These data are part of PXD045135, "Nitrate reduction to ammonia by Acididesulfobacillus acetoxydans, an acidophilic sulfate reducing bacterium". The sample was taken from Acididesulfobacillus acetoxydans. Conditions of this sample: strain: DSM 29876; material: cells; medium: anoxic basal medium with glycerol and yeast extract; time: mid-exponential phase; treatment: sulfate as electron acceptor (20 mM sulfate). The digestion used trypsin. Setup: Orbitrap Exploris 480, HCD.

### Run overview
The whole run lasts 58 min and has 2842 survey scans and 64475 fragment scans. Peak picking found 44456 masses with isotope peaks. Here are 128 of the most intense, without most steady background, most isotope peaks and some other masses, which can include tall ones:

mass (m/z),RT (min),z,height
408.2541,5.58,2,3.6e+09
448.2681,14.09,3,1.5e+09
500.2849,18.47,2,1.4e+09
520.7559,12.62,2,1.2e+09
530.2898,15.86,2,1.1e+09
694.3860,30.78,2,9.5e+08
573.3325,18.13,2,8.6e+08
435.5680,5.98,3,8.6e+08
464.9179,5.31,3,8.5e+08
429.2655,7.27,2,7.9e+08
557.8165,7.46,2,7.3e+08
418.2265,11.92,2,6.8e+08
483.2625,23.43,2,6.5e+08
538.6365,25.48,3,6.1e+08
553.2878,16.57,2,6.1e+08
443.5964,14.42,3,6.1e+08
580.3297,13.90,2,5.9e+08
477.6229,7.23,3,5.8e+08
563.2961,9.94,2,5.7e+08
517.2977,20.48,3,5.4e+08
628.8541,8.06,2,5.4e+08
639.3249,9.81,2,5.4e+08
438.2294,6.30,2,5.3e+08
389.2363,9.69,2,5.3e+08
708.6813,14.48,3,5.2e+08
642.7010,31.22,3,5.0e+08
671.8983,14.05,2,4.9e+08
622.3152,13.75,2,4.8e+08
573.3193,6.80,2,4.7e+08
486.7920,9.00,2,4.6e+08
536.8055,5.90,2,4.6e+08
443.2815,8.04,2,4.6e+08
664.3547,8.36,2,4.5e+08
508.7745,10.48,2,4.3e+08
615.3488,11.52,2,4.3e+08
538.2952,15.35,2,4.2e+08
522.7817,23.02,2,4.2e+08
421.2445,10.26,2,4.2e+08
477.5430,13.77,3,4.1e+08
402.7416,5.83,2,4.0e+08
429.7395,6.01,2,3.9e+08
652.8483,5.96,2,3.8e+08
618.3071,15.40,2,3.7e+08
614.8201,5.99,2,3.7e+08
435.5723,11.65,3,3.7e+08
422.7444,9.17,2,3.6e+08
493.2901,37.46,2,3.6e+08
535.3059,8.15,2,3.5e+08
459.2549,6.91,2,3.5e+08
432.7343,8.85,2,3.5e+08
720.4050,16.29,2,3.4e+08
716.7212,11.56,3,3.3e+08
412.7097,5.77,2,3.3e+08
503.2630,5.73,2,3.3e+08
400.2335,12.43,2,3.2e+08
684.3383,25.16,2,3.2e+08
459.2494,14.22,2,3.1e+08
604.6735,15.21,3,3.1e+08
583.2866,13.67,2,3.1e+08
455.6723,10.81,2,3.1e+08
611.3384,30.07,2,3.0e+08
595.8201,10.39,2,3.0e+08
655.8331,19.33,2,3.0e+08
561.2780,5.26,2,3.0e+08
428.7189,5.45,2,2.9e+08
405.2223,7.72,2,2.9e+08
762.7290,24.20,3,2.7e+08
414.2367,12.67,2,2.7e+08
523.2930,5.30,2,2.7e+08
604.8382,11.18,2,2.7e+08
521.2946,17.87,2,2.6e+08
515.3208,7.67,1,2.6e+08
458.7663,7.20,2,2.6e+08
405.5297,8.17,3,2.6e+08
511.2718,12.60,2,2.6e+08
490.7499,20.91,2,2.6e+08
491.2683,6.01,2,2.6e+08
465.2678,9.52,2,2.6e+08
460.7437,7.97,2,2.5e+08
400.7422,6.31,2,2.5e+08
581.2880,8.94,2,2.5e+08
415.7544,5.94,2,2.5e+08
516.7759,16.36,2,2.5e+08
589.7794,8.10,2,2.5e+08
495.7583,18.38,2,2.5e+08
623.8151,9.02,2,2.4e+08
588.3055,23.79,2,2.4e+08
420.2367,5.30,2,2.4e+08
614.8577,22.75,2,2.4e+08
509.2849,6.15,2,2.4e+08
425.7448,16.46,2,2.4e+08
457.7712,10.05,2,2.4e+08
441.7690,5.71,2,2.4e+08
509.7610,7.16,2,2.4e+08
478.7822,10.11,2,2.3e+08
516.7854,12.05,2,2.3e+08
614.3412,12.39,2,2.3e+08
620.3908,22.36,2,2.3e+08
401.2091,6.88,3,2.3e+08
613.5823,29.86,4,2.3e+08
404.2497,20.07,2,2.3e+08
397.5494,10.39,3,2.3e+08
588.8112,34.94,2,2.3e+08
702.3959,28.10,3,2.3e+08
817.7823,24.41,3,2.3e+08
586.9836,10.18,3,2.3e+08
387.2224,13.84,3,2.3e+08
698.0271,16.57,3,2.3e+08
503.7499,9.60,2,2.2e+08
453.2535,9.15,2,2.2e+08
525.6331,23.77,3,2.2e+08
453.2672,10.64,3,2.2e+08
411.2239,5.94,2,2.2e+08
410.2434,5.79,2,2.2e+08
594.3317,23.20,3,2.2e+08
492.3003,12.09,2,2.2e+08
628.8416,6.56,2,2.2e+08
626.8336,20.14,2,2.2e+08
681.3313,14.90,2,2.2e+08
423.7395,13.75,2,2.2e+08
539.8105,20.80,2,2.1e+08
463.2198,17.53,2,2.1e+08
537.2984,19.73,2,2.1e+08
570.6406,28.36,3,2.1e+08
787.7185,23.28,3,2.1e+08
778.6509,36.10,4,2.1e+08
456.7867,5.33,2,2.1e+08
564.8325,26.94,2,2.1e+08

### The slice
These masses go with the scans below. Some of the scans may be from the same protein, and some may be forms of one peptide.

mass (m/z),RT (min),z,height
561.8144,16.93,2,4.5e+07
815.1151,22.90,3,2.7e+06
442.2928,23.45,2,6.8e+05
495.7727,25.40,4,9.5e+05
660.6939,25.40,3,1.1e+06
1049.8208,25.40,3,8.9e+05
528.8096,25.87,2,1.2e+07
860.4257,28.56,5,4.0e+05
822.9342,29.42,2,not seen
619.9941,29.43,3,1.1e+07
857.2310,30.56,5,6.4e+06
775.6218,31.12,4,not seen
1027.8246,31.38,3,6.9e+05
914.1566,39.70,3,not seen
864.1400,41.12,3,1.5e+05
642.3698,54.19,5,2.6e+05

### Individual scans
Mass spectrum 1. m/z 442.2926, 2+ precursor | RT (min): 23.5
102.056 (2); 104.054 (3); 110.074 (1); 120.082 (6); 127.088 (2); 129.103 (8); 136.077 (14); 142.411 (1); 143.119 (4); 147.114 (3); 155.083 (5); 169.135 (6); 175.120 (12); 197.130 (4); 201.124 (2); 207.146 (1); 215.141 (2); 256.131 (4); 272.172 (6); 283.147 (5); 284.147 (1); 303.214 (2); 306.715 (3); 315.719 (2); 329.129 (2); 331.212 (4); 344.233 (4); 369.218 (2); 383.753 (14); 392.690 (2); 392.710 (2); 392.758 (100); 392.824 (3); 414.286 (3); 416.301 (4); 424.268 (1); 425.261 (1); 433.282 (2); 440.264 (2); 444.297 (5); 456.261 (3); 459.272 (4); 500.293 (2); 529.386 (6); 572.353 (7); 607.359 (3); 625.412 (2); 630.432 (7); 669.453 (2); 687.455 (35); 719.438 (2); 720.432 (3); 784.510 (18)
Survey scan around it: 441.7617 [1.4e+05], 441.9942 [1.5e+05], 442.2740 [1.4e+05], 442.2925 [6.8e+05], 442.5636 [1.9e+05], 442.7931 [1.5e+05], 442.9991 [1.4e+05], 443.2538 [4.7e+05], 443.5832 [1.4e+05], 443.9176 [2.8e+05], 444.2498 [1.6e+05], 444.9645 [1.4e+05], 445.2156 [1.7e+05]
Best hit: VPGTLLKR
How sure: very strong, 99%
Protein: Acyl-CoA dehydrogenase member 9, mitochondrial (DEACI_1578, A0A8S0VX65)
Assignments:
- y(1), 175.120
- y(2), 303.214
- y(3), 416.301
- y(4), 529.386
- y(5), 630.432
- y(5)^2+, 315.719
- y(6), 687.455
- y(6)^2+, 344.233
- y(7), 784.510
- y(7)^2+, 392.758
- b(2), 197.130
- y(5)-18^2+, 306.715
- y(7)-18^2+, 383.753
- a(2), 169.135
- internal PG-28, 127.088
- internal PG, 155.083
- internal TL, 215.141
- internal PGT, 256.131
- internal PGTL, 369.218

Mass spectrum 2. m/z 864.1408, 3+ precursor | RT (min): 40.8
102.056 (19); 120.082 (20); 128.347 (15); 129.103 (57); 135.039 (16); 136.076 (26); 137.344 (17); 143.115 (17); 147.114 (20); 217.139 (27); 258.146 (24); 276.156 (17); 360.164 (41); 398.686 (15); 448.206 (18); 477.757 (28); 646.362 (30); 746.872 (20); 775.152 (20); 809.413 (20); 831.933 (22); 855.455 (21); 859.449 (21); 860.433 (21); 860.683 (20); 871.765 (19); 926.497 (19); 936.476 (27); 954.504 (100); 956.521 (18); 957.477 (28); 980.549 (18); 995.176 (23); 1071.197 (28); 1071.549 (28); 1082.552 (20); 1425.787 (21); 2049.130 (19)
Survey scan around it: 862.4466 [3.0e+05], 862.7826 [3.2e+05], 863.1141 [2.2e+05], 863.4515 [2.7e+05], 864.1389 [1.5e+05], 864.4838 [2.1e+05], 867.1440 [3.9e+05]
Best hit: unassigned

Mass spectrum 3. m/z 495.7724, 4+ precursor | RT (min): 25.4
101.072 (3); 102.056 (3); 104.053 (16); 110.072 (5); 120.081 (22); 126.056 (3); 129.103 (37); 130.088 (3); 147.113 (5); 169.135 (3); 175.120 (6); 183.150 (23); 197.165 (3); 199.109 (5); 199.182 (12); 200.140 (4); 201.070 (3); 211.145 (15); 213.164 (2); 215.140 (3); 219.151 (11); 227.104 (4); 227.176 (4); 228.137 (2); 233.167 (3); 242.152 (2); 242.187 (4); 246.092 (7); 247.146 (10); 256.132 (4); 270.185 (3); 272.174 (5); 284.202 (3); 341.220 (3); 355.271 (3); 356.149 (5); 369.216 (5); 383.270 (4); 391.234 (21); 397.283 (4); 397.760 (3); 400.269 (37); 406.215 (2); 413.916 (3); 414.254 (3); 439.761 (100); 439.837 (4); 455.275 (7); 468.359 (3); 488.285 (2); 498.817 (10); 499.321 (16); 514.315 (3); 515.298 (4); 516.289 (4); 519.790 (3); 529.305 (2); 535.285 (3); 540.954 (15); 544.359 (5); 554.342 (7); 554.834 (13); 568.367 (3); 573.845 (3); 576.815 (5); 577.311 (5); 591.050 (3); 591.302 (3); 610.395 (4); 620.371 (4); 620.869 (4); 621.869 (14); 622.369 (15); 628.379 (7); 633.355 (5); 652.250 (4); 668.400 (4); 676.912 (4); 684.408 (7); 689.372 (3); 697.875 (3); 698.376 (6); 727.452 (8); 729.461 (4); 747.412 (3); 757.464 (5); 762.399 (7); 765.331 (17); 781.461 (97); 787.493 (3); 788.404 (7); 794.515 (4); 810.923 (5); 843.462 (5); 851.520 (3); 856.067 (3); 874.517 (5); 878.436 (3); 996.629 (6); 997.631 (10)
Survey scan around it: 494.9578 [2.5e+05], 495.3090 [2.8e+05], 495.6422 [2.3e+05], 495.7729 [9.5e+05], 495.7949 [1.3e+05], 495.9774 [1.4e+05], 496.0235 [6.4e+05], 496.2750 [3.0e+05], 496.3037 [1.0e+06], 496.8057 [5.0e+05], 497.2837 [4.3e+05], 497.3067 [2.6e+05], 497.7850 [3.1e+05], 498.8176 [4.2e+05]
Best hit: VFIPEELNEDHLQLKR
How sure: strong, 90%
Protein: Acyl-CoA dehydrogenase member 9, mitochondrial (DEACI_1578, A0A8S0VX65)
Assignments:
- y(1), 175.120
- y(4), 544.359
- y(6), 794.515
- y(6)^2+, 397.760
- y(7)^2+, 455.275
- y(8)^2+, 519.790
- y(9)^2+, 576.815
- y(10)^2+, 633.355
- y(11)^2+, 697.875
- y(12)^2+, 762.399
- y(13)^2+, 810.923
- y(13)^3+, 540.954
- b(2), 247.146
- y(3)-17^2+, 200.140
- y(11)-17^2+, 689.372
- a(2), 219.151
- imm Q, 101.072
- imm E, 102.056
- imm H, 110.072
- imm F, 120.081
- y(9)^2+ iso1, 577.311
Probable second peptide in the scan: KLPSALFVIDPRK, charge 3, m/z 495.31; its peaks: y(1) 147.113, b(2) 242.187, y(3) 400.269, y(4) 515.298, b(6) 610.395, y(5) 628.379, y(6) 727.452, b(7) 757.464, y(7) 874.517

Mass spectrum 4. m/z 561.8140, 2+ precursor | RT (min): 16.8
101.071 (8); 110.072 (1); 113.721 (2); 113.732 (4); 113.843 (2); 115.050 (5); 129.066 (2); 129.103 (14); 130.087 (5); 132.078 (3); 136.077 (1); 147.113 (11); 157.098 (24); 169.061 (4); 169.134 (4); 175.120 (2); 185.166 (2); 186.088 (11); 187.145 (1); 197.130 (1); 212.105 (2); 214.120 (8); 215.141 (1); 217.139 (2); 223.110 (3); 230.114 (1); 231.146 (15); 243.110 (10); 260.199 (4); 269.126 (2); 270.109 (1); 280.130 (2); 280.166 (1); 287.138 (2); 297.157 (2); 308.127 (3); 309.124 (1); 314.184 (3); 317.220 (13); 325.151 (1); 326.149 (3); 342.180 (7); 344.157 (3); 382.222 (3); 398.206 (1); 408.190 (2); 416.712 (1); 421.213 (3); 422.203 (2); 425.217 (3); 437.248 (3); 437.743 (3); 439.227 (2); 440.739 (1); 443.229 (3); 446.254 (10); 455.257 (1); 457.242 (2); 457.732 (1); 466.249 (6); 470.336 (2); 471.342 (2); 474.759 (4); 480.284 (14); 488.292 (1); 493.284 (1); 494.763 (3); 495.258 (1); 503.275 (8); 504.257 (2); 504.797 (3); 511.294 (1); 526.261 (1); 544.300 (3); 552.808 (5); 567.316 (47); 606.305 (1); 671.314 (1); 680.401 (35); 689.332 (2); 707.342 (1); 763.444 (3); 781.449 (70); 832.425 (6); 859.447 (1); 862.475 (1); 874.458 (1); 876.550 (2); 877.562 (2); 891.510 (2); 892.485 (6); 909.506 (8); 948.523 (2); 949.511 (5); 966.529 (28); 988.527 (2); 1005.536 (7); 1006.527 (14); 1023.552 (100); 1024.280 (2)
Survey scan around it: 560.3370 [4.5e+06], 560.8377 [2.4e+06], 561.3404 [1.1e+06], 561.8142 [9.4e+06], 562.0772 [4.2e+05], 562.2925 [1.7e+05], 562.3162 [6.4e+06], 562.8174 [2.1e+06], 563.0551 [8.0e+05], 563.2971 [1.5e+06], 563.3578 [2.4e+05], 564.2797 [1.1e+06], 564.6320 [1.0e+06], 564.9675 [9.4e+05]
Best hit: VGGQTISYGLK
How sure: very strong, 99%
Protein: Basic membrane protein (DEACI_0588, A0A8S0XX55)
Assignments:
- y(1), 147.113
- y(2), 260.199
- y(3), 317.220
- y(4), 480.284
- y(5), 567.316
- y(6), 680.401
- y(7), 781.449
- y(8), 909.506
- y(8)^2+, 455.257
- y(9), 966.529
- y(10), 1023.552
- b(2), 157.098
- b(3), 214.120
- b(4), 342.180
- b(5), 443.229
- y(1)-17, 130.087
- y(7)-18, 763.444
- y(7)-18^2+, 382.222
- y(8)-17, 892.485
- y(8)-18^2+, 446.254
- y(9)-18, 948.523
- y(9)-17, 949.511
- y(9)-18^2+, 474.759
- y(10)-18, 1005.536
- y(10)-17, 1006.527
- y(10)-18^2+, 503.275
- b(4)-17, 325.151
- b(5)-18, 425.217
- a(2), 129.103
- a(4), 314.184
- precursor-18^2+, 552.808
- internal GG, 115.050
- internal GQ, 186.088
- internal TI-28, 187.145
- internal TI-18, 197.130
- internal QT-18, 212.105
- internal TI, 215.141
- internal QT, 230.114
- internal GGQ, 243.110
- internal GQT-18, 269.126
- internal GQT, 287.138
- internal SYG, 308.127
- internal GGQT, 344.157
- internal ISYG, 421.213
- imm Q, 101.071
- imm Y, 136.077

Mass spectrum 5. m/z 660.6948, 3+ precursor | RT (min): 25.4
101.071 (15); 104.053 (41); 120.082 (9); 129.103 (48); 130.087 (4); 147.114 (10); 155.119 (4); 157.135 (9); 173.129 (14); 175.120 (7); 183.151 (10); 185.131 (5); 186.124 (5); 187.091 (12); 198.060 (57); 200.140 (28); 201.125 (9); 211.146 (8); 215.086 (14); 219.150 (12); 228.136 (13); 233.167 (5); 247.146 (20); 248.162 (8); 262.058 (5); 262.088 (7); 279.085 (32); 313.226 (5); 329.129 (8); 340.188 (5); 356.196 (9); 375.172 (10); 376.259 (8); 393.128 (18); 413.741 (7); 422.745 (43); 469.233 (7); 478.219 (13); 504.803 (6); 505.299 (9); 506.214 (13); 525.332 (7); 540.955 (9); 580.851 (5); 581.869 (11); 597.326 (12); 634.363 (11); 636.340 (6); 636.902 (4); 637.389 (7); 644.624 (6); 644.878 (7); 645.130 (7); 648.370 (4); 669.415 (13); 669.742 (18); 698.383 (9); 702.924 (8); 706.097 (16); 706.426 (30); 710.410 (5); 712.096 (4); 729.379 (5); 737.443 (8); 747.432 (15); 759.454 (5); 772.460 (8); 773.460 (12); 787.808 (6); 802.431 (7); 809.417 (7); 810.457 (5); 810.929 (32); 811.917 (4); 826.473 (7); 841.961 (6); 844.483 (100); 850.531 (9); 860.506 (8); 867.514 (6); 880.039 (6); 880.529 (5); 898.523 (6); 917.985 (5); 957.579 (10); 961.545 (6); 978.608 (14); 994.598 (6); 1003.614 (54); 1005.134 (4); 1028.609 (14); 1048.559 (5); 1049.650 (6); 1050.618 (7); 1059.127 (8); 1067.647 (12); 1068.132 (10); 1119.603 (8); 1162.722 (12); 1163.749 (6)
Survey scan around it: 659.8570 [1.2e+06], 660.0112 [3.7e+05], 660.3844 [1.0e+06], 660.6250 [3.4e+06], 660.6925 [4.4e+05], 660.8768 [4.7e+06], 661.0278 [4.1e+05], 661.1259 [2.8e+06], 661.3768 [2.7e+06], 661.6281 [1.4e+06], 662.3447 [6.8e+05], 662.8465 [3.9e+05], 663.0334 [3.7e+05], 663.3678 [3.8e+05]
The same neutral mass as scan 3, at another charge and at about the same time. The peaks in common include that scan's b(2), y(1) and y(13)^2+.
Best hit: VFIPEELNEDHLQLKR
How sure: weak, 60%
Alternatives: something else [weak, 40%]
Protein: Acyl-CoA dehydrogenase member 9, mitochondrial (DEACI_1578, A0A8S0VX65), if the peptide is right
Assignments:
- y(1), 175.120
- y(13)^2+, 810.929
- b(2), 247.146
- y(3)-17^2+, 200.140
- a(2), 219.150
- imm Q, 101.071
- imm F, 120.082

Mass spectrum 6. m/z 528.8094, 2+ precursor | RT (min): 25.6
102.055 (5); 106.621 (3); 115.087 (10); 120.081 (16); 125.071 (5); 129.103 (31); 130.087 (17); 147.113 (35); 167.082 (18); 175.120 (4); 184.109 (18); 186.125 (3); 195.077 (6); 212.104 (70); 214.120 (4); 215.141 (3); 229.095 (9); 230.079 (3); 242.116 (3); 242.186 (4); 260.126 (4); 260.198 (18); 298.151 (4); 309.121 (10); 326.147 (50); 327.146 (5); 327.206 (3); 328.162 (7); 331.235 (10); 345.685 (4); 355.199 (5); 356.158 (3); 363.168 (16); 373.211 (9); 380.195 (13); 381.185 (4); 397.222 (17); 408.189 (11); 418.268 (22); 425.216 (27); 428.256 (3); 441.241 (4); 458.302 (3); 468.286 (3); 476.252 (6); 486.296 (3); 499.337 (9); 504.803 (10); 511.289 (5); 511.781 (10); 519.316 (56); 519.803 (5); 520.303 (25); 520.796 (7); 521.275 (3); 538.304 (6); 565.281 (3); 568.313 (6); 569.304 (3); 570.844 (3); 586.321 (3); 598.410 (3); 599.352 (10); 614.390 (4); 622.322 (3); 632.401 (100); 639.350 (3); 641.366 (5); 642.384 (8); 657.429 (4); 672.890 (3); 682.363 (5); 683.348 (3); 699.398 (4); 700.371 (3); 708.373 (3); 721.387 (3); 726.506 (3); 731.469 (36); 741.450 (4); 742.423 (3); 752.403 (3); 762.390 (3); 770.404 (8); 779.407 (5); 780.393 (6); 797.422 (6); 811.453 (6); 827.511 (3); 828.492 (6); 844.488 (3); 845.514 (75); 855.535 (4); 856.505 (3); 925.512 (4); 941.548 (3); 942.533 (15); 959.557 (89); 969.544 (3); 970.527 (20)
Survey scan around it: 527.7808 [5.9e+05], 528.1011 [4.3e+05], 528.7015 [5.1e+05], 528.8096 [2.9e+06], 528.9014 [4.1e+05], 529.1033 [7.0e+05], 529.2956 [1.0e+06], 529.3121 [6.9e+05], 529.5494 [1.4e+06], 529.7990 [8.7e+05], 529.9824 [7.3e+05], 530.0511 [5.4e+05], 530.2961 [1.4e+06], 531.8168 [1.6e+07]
Best hit: PNNVLTSALK
How sure: very strong, 99%
Protein: Basic membrane protein (DEACI_0588, A0A8S0XX55)
Assignments:
- y(1), 147.113
- y(2), 260.198
- y(3), 331.235
- y(4), 418.268
- y(5), 519.316
- y(6), 632.401
- y(7), 731.469
- y(8), 845.514
- y(9), 959.557
- b(2), 212.104
- b(3), 326.147
- b(4), 425.216
- b(5), 538.304
- b(6), 639.350
- b(8), 797.422
- y(1)-18, 129.103
- y(1)-17, 130.087
- y(2)-18, 242.186
- y(6)-18, 614.390
- y(8)-17, 828.492
- y(9)-18, 941.548
- y(9)-17, 942.533
- b(2)-17, 195.077
- b(3)-17, 309.121
- b(4)-17, 408.189
- b(5)-17, 521.275
- b(6)-17, 622.322
- b(7)-18, 708.373
- b(8)-18, 779.407
- b(8)-17, 780.393
- a(2), 184.109
- a(3), 298.151
- a(4), 397.222
- precursor-18^2+, 519.803
- internal NV-28, 186.125
- internal NV, 214.120
- internal LT, 215.141
- internal NN, 229.095
- internal TSA-18, 242.116
- internal TSA, 260.126
- internal NVL, 327.206
- internal NNV, 328.162
- internal LTSA, 373.211

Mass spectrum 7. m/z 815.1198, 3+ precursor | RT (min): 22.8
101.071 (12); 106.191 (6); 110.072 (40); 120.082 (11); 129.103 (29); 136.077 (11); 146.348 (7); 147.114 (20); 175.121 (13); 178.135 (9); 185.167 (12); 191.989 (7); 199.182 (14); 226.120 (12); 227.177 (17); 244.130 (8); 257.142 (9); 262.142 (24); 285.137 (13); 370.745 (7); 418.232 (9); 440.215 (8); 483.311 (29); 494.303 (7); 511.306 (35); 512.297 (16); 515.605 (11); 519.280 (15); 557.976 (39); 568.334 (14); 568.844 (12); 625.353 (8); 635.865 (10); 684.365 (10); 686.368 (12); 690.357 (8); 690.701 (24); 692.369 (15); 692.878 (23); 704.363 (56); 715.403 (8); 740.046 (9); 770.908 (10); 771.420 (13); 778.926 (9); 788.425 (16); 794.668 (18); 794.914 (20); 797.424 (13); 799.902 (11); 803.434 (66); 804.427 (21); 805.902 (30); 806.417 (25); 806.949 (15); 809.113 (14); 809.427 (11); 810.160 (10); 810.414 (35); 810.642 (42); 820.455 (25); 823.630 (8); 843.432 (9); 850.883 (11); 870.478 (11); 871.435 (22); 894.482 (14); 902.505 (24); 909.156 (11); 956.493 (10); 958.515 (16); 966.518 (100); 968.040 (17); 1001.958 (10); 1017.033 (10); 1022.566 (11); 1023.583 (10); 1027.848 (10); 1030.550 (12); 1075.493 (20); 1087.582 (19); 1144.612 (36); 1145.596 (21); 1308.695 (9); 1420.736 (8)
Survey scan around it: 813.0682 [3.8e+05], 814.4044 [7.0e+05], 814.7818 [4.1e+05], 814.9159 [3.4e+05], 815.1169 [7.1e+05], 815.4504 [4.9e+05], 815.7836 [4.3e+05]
Best hit: no confident match

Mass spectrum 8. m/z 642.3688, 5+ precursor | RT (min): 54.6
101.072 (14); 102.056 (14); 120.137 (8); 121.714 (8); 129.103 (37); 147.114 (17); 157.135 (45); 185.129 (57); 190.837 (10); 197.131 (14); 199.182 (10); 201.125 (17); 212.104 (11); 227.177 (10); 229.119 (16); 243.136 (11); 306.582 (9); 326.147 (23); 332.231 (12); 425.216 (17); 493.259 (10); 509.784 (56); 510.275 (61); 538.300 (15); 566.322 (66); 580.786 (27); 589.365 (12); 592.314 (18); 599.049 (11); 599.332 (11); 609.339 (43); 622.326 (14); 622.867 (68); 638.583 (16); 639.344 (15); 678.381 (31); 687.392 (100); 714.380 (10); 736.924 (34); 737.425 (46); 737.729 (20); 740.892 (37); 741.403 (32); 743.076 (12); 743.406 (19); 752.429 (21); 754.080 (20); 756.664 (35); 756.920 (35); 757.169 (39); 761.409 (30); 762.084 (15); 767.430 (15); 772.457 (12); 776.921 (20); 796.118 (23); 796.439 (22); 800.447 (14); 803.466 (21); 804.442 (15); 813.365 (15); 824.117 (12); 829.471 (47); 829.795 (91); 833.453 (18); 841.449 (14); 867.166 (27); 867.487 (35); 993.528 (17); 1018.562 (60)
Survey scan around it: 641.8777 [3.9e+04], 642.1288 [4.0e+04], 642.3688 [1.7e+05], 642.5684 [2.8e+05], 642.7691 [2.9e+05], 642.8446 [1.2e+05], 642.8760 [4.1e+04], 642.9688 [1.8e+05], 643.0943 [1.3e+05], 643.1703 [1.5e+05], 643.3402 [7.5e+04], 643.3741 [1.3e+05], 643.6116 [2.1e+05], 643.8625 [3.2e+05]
Best hit: LAPNNVLTSALKNVNDAVELISQDVKEGKK
How sure: strong, 90%
Protein: Basic membrane protein (DEACI_0588, A0A8S0XX55)
Assignments:
- y(1), 147.114
- y(3), 332.231
- y(5), 589.365
- y(5)^3+, 197.131
- y(7), 803.466
- y(9), 1018.562
- y(9)^2+, 509.784
- y(10)^2+, 566.322
- y(11)^2+, 622.867
- y(12)^2+, 687.392
- y(13)^2+, 736.924
- y(14)^2+, 772.457
- y(18)^2+, 993.528
- y(20)^3+, 743.076
- y(23)^3+, 829.471
- y(24)^3+, 867.166
- b(2), 185.129
- b(5), 510.275
- b(6), 609.339
- y(1)-18, 129.103
- y(12)-18^2+, 678.381
- b(6)-17, 592.314
- a(2), 157.135
- internal LI-28, 199.182
- internal IS, 201.125
- internal PN, 212.104
- internal LI, 227.177
- internal VE, 229.119
- internal EL, 243.136
- internal PNN, 326.147
- internal PNNV, 425.216
- internal PNNVL, 538.300
- imm Q, 101.072
- imm E, 102.056
- y(13)^2+ iso1, 737.425
- y(20)^3+ iso1, 743.406

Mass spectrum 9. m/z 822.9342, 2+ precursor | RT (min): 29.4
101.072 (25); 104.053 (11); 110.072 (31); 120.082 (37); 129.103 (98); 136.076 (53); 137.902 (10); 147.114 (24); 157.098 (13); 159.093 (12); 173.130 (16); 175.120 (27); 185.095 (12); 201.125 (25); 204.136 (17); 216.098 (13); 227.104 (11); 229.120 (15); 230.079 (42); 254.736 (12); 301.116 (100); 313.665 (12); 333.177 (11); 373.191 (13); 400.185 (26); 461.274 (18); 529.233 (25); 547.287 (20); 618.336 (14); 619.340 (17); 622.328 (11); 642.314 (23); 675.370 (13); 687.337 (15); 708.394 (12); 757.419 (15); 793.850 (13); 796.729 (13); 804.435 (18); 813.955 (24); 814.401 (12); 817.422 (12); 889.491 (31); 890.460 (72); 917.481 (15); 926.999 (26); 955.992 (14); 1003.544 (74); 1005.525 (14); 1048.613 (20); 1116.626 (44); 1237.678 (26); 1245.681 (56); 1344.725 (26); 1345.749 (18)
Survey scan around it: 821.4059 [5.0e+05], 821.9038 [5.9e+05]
Best hit: NDAVELISQDVKEGK
How sure: very strong, 99%
Protein: Basic membrane protein (DEACI_0588, A0A8S0XX55)
Assignments:
- y(1), 147.114
- y(2), 204.136
- y(3), 333.177
- y(4), 461.274
- y(6), 675.370
- y(8), 890.460
- y(9), 1003.544
- y(10), 1116.626
- y(11), 1245.681
- y(12), 1344.725
- y(13)^2+, 708.394
- b(2), 230.079
- b(3), 301.116
- b(4), 400.185
- b(5), 529.233
- b(6), 642.314
- y(1)-18, 129.103
- internal IS-28, 173.130
- internal IS, 201.125
- internal SQ, 216.098
- internal VE, 229.120
- imm Q, 101.072

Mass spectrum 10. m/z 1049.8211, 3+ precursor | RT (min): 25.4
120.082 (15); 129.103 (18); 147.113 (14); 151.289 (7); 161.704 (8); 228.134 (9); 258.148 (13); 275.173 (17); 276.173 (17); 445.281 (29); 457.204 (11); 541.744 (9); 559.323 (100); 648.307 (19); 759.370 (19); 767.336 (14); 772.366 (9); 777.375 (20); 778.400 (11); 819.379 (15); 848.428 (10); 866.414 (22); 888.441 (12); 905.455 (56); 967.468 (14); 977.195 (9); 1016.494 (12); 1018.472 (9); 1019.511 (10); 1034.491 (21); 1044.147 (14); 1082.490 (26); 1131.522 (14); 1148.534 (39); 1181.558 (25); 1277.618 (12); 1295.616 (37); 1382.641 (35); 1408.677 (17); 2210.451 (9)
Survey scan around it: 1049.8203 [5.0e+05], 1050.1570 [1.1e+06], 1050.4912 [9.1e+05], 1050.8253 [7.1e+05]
Best hit: ATFKDGM[Oxidation]VTDVGGINDQSFNEGAW[Dioxidation]NGLQK
How sure: strong, 90%
Protein: Basic membrane protein (DEACI_0588, A0A8S0XX55)
Assignments:
- y(1), 147.113
- y(2), 275.173
- y(4), 445.281
- y(5), 559.323
- y(6), 777.375
- y(7), 848.428
- y(8), 905.455
- y(9), 1034.491
- y(10), 1148.534
- y(12), 1382.641
- b(7), 767.336
- b(8), 866.414
- b(9), 967.468
- b(10), 1082.490
- b(10)^2+, 541.744
- b(11), 1181.558
- b(13), 1295.616
- b(13)^2+, 648.307
- b(14), 1408.677
- b(16)^2+, 819.379
- y(1)-18, 129.103
- y(2)-17, 258.148
- y(8)-17, 888.441
- y(9)-18, 1016.494
- y(10)-17, 1131.522
- y(11)-18, 1277.618
- precursor-17^3+, 1044.147
- internal IN, 228.134
- internal FK, 276.173
- imm F, 120.082

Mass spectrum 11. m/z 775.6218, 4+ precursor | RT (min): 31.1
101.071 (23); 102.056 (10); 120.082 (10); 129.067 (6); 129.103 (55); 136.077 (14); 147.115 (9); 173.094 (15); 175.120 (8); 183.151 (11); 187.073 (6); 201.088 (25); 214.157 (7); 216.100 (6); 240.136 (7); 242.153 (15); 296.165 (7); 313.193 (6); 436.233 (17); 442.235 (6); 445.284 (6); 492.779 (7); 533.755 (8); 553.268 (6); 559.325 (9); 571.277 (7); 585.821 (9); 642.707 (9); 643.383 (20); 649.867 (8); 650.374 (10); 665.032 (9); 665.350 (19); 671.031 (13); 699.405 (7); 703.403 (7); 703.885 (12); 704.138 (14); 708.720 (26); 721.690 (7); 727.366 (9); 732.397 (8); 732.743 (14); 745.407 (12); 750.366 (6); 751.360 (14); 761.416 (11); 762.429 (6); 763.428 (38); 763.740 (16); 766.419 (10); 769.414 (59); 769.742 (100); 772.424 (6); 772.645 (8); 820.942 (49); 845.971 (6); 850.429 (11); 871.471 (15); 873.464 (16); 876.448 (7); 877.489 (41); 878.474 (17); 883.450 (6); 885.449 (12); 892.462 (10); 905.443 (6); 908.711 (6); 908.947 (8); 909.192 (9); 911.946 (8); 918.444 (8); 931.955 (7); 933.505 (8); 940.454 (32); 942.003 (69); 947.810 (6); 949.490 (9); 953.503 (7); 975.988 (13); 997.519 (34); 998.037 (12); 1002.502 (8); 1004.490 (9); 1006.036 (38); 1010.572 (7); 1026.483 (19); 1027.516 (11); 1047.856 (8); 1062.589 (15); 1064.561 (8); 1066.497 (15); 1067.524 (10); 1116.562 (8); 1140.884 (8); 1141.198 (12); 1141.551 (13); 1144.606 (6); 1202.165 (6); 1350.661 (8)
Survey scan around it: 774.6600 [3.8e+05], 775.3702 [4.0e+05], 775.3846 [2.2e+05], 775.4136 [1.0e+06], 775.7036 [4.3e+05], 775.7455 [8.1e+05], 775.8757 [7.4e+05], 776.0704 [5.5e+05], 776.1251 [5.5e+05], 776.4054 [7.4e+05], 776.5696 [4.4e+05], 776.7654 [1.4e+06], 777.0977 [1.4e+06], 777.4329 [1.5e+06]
Against scan 10, this peptide measures about 47.98 Da lighter. Recurring here: that scan's y(1), y(4) and y(5).
Best hit: ATFKDGMVTDVGGINDQSFNEGAWNGLQK
How sure: strong, 90%
Protein: Basic membrane protein (DEACI_0588, A0A8S0XX55)
Assignments:
- y(1), 147.115
- y(4), 445.284
- y(5), 559.325
- y(6), 745.407
- y(8), 873.464
- y(9), 1002.502
- y(10), 1116.562
- y(12), 1350.661
- b(2), 173.094
- b(7), 751.360
- b(8), 850.429
- b(10), 1066.497
- b(10)^2+, 533.755
- y(1)-18, 129.103
- imm Q, 101.071
- imm E, 102.056
- imm F, 120.082

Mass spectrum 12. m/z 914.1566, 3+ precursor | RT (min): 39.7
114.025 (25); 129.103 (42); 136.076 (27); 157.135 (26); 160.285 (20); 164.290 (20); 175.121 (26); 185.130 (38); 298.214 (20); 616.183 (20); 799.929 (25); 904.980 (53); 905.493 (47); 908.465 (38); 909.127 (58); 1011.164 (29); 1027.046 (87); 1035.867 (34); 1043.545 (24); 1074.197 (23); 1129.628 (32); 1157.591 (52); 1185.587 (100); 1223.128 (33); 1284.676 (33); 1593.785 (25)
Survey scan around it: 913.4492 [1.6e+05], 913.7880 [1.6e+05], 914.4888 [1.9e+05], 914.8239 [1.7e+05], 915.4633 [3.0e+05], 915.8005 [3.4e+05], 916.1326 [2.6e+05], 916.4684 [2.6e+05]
Best hit: ALLEGGFPFPEGLKVPEYPANLPER
How sure: strong, 90%
Protein: Altronate oxidoreductase (DEACI_0488, A0A8S0VYP0)
Assignments:
- y(1), 175.121
- y(10), 1185.587
- y(11), 1284.676
- y(16)^2+, 904.980
- y(18)^2+, 1027.046
- y(21)^2+, 1157.591
- b(2), 185.130
- b(3), 298.214
- a(2), 157.135
- precursor-17^3+, 908.465
- imm Y, 136.076

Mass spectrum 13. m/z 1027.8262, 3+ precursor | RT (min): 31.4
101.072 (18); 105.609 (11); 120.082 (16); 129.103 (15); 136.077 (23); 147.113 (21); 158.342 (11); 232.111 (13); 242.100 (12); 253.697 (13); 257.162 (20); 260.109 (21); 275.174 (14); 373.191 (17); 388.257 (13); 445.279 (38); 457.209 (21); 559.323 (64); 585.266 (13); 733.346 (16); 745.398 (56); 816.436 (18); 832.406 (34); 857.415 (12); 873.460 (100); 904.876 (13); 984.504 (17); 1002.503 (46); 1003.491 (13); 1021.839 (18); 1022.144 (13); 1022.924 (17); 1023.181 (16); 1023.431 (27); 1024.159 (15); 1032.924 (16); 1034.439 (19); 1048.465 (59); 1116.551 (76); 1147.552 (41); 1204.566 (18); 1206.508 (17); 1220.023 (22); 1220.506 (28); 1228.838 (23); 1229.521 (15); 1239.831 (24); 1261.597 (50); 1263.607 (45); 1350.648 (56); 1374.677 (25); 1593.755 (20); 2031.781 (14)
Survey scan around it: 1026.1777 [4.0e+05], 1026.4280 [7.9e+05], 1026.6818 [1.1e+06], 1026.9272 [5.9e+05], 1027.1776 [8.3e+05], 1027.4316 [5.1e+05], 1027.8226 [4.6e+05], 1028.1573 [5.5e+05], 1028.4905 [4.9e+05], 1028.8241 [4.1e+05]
Relative to scan 11, this peptide measures about 18.00 Da lighter. Recurring here: that scan's y(1), y(4), y(5), y(6), y(8), y(9), y(10) and y(12). Moved by the same mass: that scan's b(7) to 733.346.
Best hit: AT[Dehydrated]FKDGMVTDVGGINDQSFNEGAWNGLQK
How sure: weak, 50%
Alternatives: ATFKD[Dehydrated]GMVTDVGGINDQSFNEGAWNGLQK [very weak, 30%]; something else [very weak, 20%]
Protein: Basic membrane protein (DEACI_0588, A0A8S0XX55)
Assignments under the best match:
- y(1), 147.113
- y(2), 275.174
- y(3), 388.257
- y(4), 445.279
- y(5), 559.323
- y(6), 745.398
- y(7), 816.436
- y(8), 873.460
- y(9), 1002.503
- y(10), 1116.551
- y(11), 1263.607
- y(12), 1350.648
- y(14), 1593.755
- b(7), 733.346
- b(8), 832.406
- b(10), 1048.465
- b(11), 1147.552
- b(12), 1204.566
- b(13), 1261.597
- b(14), 1374.677
- y(1)-18, 129.103
- y(2)-18, 257.162
- y(9)-18, 984.504
- b(6)-17, 585.266
- b(17)-18^2+, 857.415
- precursor-17^3+, 1022.144
- imm Q, 101.072
- imm F, 120.082

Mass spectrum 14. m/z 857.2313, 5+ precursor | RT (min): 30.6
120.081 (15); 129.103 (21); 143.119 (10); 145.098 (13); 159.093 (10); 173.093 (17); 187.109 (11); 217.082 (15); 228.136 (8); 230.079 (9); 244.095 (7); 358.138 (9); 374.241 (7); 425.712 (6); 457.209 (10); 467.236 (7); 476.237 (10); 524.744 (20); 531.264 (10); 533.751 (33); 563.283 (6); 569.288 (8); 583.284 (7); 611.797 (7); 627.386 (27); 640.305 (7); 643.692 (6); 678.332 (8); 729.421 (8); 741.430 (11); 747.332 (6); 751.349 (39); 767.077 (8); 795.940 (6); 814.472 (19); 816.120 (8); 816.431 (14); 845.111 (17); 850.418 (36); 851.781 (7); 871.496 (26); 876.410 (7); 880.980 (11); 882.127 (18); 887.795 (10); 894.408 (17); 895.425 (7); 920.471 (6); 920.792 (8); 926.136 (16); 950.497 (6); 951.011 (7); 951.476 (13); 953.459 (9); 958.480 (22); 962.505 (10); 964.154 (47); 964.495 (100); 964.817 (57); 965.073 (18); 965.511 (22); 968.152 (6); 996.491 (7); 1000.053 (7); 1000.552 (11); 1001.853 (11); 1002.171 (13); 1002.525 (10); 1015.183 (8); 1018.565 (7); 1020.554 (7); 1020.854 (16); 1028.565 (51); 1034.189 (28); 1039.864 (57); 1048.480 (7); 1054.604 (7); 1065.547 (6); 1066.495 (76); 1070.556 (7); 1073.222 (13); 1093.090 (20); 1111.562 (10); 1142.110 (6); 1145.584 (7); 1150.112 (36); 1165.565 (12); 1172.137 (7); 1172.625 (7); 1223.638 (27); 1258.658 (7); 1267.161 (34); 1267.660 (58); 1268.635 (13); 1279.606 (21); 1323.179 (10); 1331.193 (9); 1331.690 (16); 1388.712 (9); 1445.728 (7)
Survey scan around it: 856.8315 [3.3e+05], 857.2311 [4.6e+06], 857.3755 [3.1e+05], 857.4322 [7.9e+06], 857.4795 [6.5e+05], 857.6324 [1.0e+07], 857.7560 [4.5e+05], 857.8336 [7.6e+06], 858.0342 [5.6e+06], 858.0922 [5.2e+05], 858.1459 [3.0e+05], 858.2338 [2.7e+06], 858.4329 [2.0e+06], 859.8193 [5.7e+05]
Relative to scan 11, the neutral mass is about 1182.66 Da heavier. The peaks in common include that scan's b(2), b(7), b(8), b(10) and b(10)^2+.
Best hit: ATFKDGMVTDVGGINDQSFNEGAWNGLQKFGQKNPGVQVK
How sure: very strong, 99%
Protein: Basic membrane protein (DEACI_0588, A0A8S0XX55)
Assignments:
- y(3), 374.241
- y(6), 627.386
- y(7), 741.430
- y(10), 1054.604
- y(13)^2+, 729.421
- y(15)^2+, 814.472
- y(16)^2+, 871.496
- y(18)^2+, 1000.053
- y(19)^2+, 1028.565
- y(20)^2+, 1093.090
- y(21)^2+, 1150.112
- y(21)^3+, 767.077
- y(22)^2+, 1223.638
- y(23)^2+, 1267.161
- y(23)^3+, 845.111
- y(24)^2+, 1331.193
- y(24)^3+, 887.795
- y(25)^2+, 1388.712
- y(25)^3+, 926.136
- y(26)^2+, 1445.728
- y(26)^3+, 964.154
- y(27)^3+, 1001.853
- y(28)^3+, 1020.854
- y(29)^3+, 1039.864
- b(2), 173.093
- b(5), 563.283
- b(7), 751.349
- b(8), 850.418
- b(8)^2+, 425.712
- b(9), 951.476
- b(9)^2+, 476.237
- b(10), 1066.495
- b(10)^2+, 533.751
- b(11), 1165.565
- b(11)^2+, 583.284
- b(12)^2+, 611.797
- b(13), 1279.606
- b(13)^2+, 640.305
- y(1)-18, 129.103
- y(23)-17^2+, 1258.658
- b(9)-18^2+, 467.236
- b(10)-18, 1048.480
- b(10)-18^2+, 524.744
- a(2), 145.098
- internal TD, 217.082
- internal IN, 228.136
- internal ND, 230.079
- internal DQ, 244.095
- internal NDQ, 358.138
- imm F, 120.081
- imm W, 159.093
- y(26)^3+ iso1, 964.495
- y(18)^2+ iso1, 1000.552
- y(23)^2+ iso1, 1267.660
- y(24)^2+ iso1, 1331.690

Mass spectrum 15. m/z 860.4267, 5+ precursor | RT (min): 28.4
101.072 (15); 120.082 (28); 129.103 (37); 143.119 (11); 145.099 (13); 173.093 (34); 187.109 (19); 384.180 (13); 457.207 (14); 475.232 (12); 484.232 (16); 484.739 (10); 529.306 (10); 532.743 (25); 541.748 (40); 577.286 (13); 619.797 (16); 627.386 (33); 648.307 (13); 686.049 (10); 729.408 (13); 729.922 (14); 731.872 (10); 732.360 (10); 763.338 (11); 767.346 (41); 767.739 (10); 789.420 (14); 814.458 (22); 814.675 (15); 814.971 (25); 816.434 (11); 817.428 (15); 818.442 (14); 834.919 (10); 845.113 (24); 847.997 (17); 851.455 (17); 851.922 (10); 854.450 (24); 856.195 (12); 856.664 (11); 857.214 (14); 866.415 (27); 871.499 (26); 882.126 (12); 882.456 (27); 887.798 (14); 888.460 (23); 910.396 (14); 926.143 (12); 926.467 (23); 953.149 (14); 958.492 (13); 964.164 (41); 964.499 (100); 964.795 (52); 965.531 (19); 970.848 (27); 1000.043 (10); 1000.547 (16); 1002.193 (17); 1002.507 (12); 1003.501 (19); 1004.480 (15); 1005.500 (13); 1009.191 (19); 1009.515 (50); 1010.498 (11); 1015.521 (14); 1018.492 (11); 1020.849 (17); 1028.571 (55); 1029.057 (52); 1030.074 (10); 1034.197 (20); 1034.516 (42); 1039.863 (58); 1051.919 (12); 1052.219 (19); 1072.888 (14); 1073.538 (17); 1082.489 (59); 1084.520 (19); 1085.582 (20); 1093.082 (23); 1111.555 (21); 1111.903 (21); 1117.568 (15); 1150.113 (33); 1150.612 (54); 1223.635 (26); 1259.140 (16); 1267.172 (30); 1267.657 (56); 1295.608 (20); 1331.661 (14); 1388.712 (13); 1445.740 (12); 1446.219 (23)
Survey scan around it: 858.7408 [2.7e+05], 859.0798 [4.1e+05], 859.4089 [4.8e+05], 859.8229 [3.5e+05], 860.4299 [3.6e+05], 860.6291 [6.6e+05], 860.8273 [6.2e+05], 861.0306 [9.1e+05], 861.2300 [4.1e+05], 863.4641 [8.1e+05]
Against scan 14, this peptide measures about 15.98 Da heavier. Recurring here: that scan's y(23)^3+, y(24)^3+, y(25)^2+, y(25)^3+, y(26)^2+, y(26)^3+, y(28)^3+ and y(29)^3+. Shifted by that mass, divided by the ion's charge: scan 14's b(8) to 866.415, b(9)^2+ to 484.232, b(10) to 1082.489, b(10)^2+ to 541.748, b(12)^2+ to 619.797.
Best hit: ATFKDGM[Oxidation]VTDVGGINDQSFNEGAWNGLQKFGQKNPGVQVK
How sure: very strong, 99%
Protein: Basic membrane protein (DEACI_0588, A0A8S0XX55)
Assignments:
- y(6), 627.386
- y(13)^2+, 729.408
- y(15)^2+, 814.458
- y(16)^2+, 871.499
- y(18)^2+, 1000.043
- y(19)^2+, 1028.571
- y(19)^3+, 686.049
- y(20)^2+, 1093.082
- y(21)^2+, 1150.113
- y(22)^2+, 1223.635
- y(23)^2+, 1267.172
- y(23)^3+, 845.113
- y(24)^3+, 887.798
- y(25)^2+, 1388.712
- y(25)^3+, 926.143
- y(26)^2+, 1445.740
- y(26)^3+, 964.164
- y(28)^3+, 1020.849
- y(29)^3+, 1039.863
- y(30)^3+, 1072.888
- b(2), 173.093
- b(7), 767.346
- b(7)^2+, 384.180
- b(8), 866.415
- b(9)^2+, 484.232
- b(10), 1082.489
- b(10)^2+, 541.748
- b(12)^2+, 619.797
- b(13), 1295.608
- b(13)^2+, 648.307
- y(1)-18, 129.103
- b(9)-18^2+, 475.232
- b(10)-64, 1018.492
- b(10)-18^2+, 532.743
- b(11)-64, 1117.568
- a(2), 145.099
- imm Q, 101.072
- imm F, 120.082
- y(26)^3+ iso1, 964.499
- y(18)^2+ iso1, 1000.547
- y(21)^2+ iso1, 1150.612

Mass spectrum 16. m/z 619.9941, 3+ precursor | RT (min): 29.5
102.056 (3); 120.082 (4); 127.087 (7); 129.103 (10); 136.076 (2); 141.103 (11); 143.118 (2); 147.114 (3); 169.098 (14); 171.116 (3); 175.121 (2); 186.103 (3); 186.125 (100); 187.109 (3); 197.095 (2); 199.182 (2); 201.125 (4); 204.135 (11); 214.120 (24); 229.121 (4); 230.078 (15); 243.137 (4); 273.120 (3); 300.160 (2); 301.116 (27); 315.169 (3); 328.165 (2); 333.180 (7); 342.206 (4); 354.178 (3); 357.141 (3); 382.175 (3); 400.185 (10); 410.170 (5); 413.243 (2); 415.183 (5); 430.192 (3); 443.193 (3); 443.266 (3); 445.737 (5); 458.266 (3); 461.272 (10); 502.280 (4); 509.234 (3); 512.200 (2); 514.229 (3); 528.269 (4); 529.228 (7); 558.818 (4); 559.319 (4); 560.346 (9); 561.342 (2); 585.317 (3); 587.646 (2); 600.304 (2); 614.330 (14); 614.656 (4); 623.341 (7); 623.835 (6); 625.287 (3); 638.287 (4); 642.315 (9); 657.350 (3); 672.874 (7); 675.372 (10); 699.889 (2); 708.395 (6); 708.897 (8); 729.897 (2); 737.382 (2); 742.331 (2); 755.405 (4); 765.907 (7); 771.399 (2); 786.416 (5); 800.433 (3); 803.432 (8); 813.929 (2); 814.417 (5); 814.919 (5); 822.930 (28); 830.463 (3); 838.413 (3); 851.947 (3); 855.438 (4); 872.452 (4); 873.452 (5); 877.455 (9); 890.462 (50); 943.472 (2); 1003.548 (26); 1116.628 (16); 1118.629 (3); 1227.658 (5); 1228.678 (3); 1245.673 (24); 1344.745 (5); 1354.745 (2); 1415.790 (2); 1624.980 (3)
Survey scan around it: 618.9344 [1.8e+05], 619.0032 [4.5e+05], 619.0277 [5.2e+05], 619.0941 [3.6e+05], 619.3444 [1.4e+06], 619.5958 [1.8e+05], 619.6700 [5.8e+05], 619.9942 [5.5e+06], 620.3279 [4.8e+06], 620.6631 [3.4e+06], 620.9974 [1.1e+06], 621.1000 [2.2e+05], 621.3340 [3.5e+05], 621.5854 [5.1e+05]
Compared with scan 9, the neutral mass is about 213.11 Da heavier. Shared peaks include scan 9's y(4), y(6), y(8), y(9), y(10), y(11), y(12) and y(13)^2+. Moved by the same mass: scan 9's b(2) to 443.193 (b(4) here), b(3) to 514.229 (b(5) here), b(5) to 742.331 (b(7) here), b(6) to 855.438 (b(8) here).
Best hit: NVNDAVELISQDVKEGK
How sure: very strong, 99%
Protein: Basic membrane protein (DEACI_0588, A0A8S0XX55)
Assignments:
- y(1), 147.114
- y(2), 204.135
- y(3), 333.180
- y(4), 461.272
- y(5), 560.346
- y(6), 675.372
- y(7), 803.432
- y(8), 890.462
- y(8)^2+, 445.737
- y(9), 1003.548
- y(9)^2+, 502.280
- y(10), 1116.628
- y(10)^2+, 558.818
- y(11), 1245.673
- y(11)^2+, 623.341
- y(12), 1344.745
- y(12)^2+, 672.874
- y(13), 1415.790
- y(13)^2+, 708.395
- y(14)^2+, 765.907
- y(15)^2+, 822.930
- y(16)^2+, 872.452
- b(2), 214.120
- b(3), 328.165
- b(4), 443.193
- b(5), 514.229
- b(7), 742.331
- b(8), 855.438
- y(1)-18, 129.103
- y(2)-17, 187.109
- y(3)-18, 315.169
- y(4)-18, 443.266
- y(6)-18, 657.350
- y(7)-17, 786.416
- y(8)-17, 873.452
- y(11)-18, 1227.658
- y(11)-18^2+, 614.330
- y(13)-17^2+, 699.889
- y(15)-18^2+, 813.929
- y(15)-17^2+, 814.417
- b(2)-17, 197.095
- b(8)-17, 838.413
- a(2), 186.125
- internal IS, 201.125
- internal VE, 229.121
- internal ND, 230.078
- internal EL, 243.137
- internal NDA, 301.116
- internal VEL, 342.206
- internal VNDA, 400.185
- internal AVEL, 413.243
- internal DAVE, 415.183
- internal SQDV, 430.192
- imm E, 102.056
- y(10)^2+ iso1, 559.319
- y(13)^2+ iso1, 708.897
- y(15)-17^2+ iso1, 814.919

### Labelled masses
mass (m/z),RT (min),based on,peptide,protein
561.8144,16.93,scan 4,VGGQTISYGLK,Basic membrane protein (A0A8S0XX55)
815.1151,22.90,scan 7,unlabelled,-
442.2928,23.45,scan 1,VPGTLLKR,"Acyl-CoA dehydrogenase member 9, mitochondrial (A0A8S0VX65)"
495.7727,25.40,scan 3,VFIPEELNEDHLQLKR,"Acyl-CoA dehydrogenase member 9, mitochondrial (A0A8S0VX65)"
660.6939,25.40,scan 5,VFIPEELNEDHLQLKR (uncertain),"Acyl-CoA dehydrogenase member 9, mitochondrial (A0A8S0VX65), if the peptide is right"
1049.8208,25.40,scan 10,ATFKDGM[Oxidation]VTDVGGINDQSFNEGAW[Dioxidation]NGLQK,Basic membrane protein (A0A8S0XX55)
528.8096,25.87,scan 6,PNNVLTSALK,Basic membrane protein (A0A8S0XX55)
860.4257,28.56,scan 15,ATFKDGM[Oxidation]VTDVGGINDQSFNEGAWNGLQKFGQKNPGVQVK,Basic membrane protein (A0A8S0XX55)
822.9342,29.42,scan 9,NDAVELISQDVKEGK,Basic membrane protein (A0A8S0XX55)
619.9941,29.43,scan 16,NVNDAVELISQDVKEGK,Basic membrane protein (A0A8S0XX55)
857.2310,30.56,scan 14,ATFKDGMVTDVGGINDQSFNEGAWNGLQKFGQKNPGVQVK,Basic membrane protein (A0A8S0XX55)
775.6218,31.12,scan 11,ATFKDGMVTDVGGINDQSFNEGAWNGLQK,Basic membrane protein (A0A8S0XX55)
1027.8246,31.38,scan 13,AT[Dehydrated]FKDGMVTDVGGINDQSFNEGAWNGLQK (site uncertain),Basic membrane protein (A0A8S0XX55)
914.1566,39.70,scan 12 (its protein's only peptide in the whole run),ALLEGGFPFPEGLKVPEYPANLPER,Altronate oxidoreductase (A0A8S0VYP0) (rests on one peptide)
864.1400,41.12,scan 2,unlabelled,-
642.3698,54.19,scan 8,LAPNNVLTSALKNVNDAVELISQDVKEGKK,Basic membrane protein (A0A8S0XX55)

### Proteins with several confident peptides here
- Scans 1 and 3: 2 peptides of Acyl-CoA dehydrogenase member 9, mitochondrial (DEACI_1578, A0A8S0VX65). These scans cover residues 24-39 and 413-420 of its 593 residues. Scan 5 may belong here too.
- Scans 4, 6, 8, 9, 10, 11, 13, 14, 15 and 16: 7 peptides of Basic membrane protein (DEACI_0588, A0A8S0XX55). These scans cover residues 38-77 and 262-302 of its 355 residues.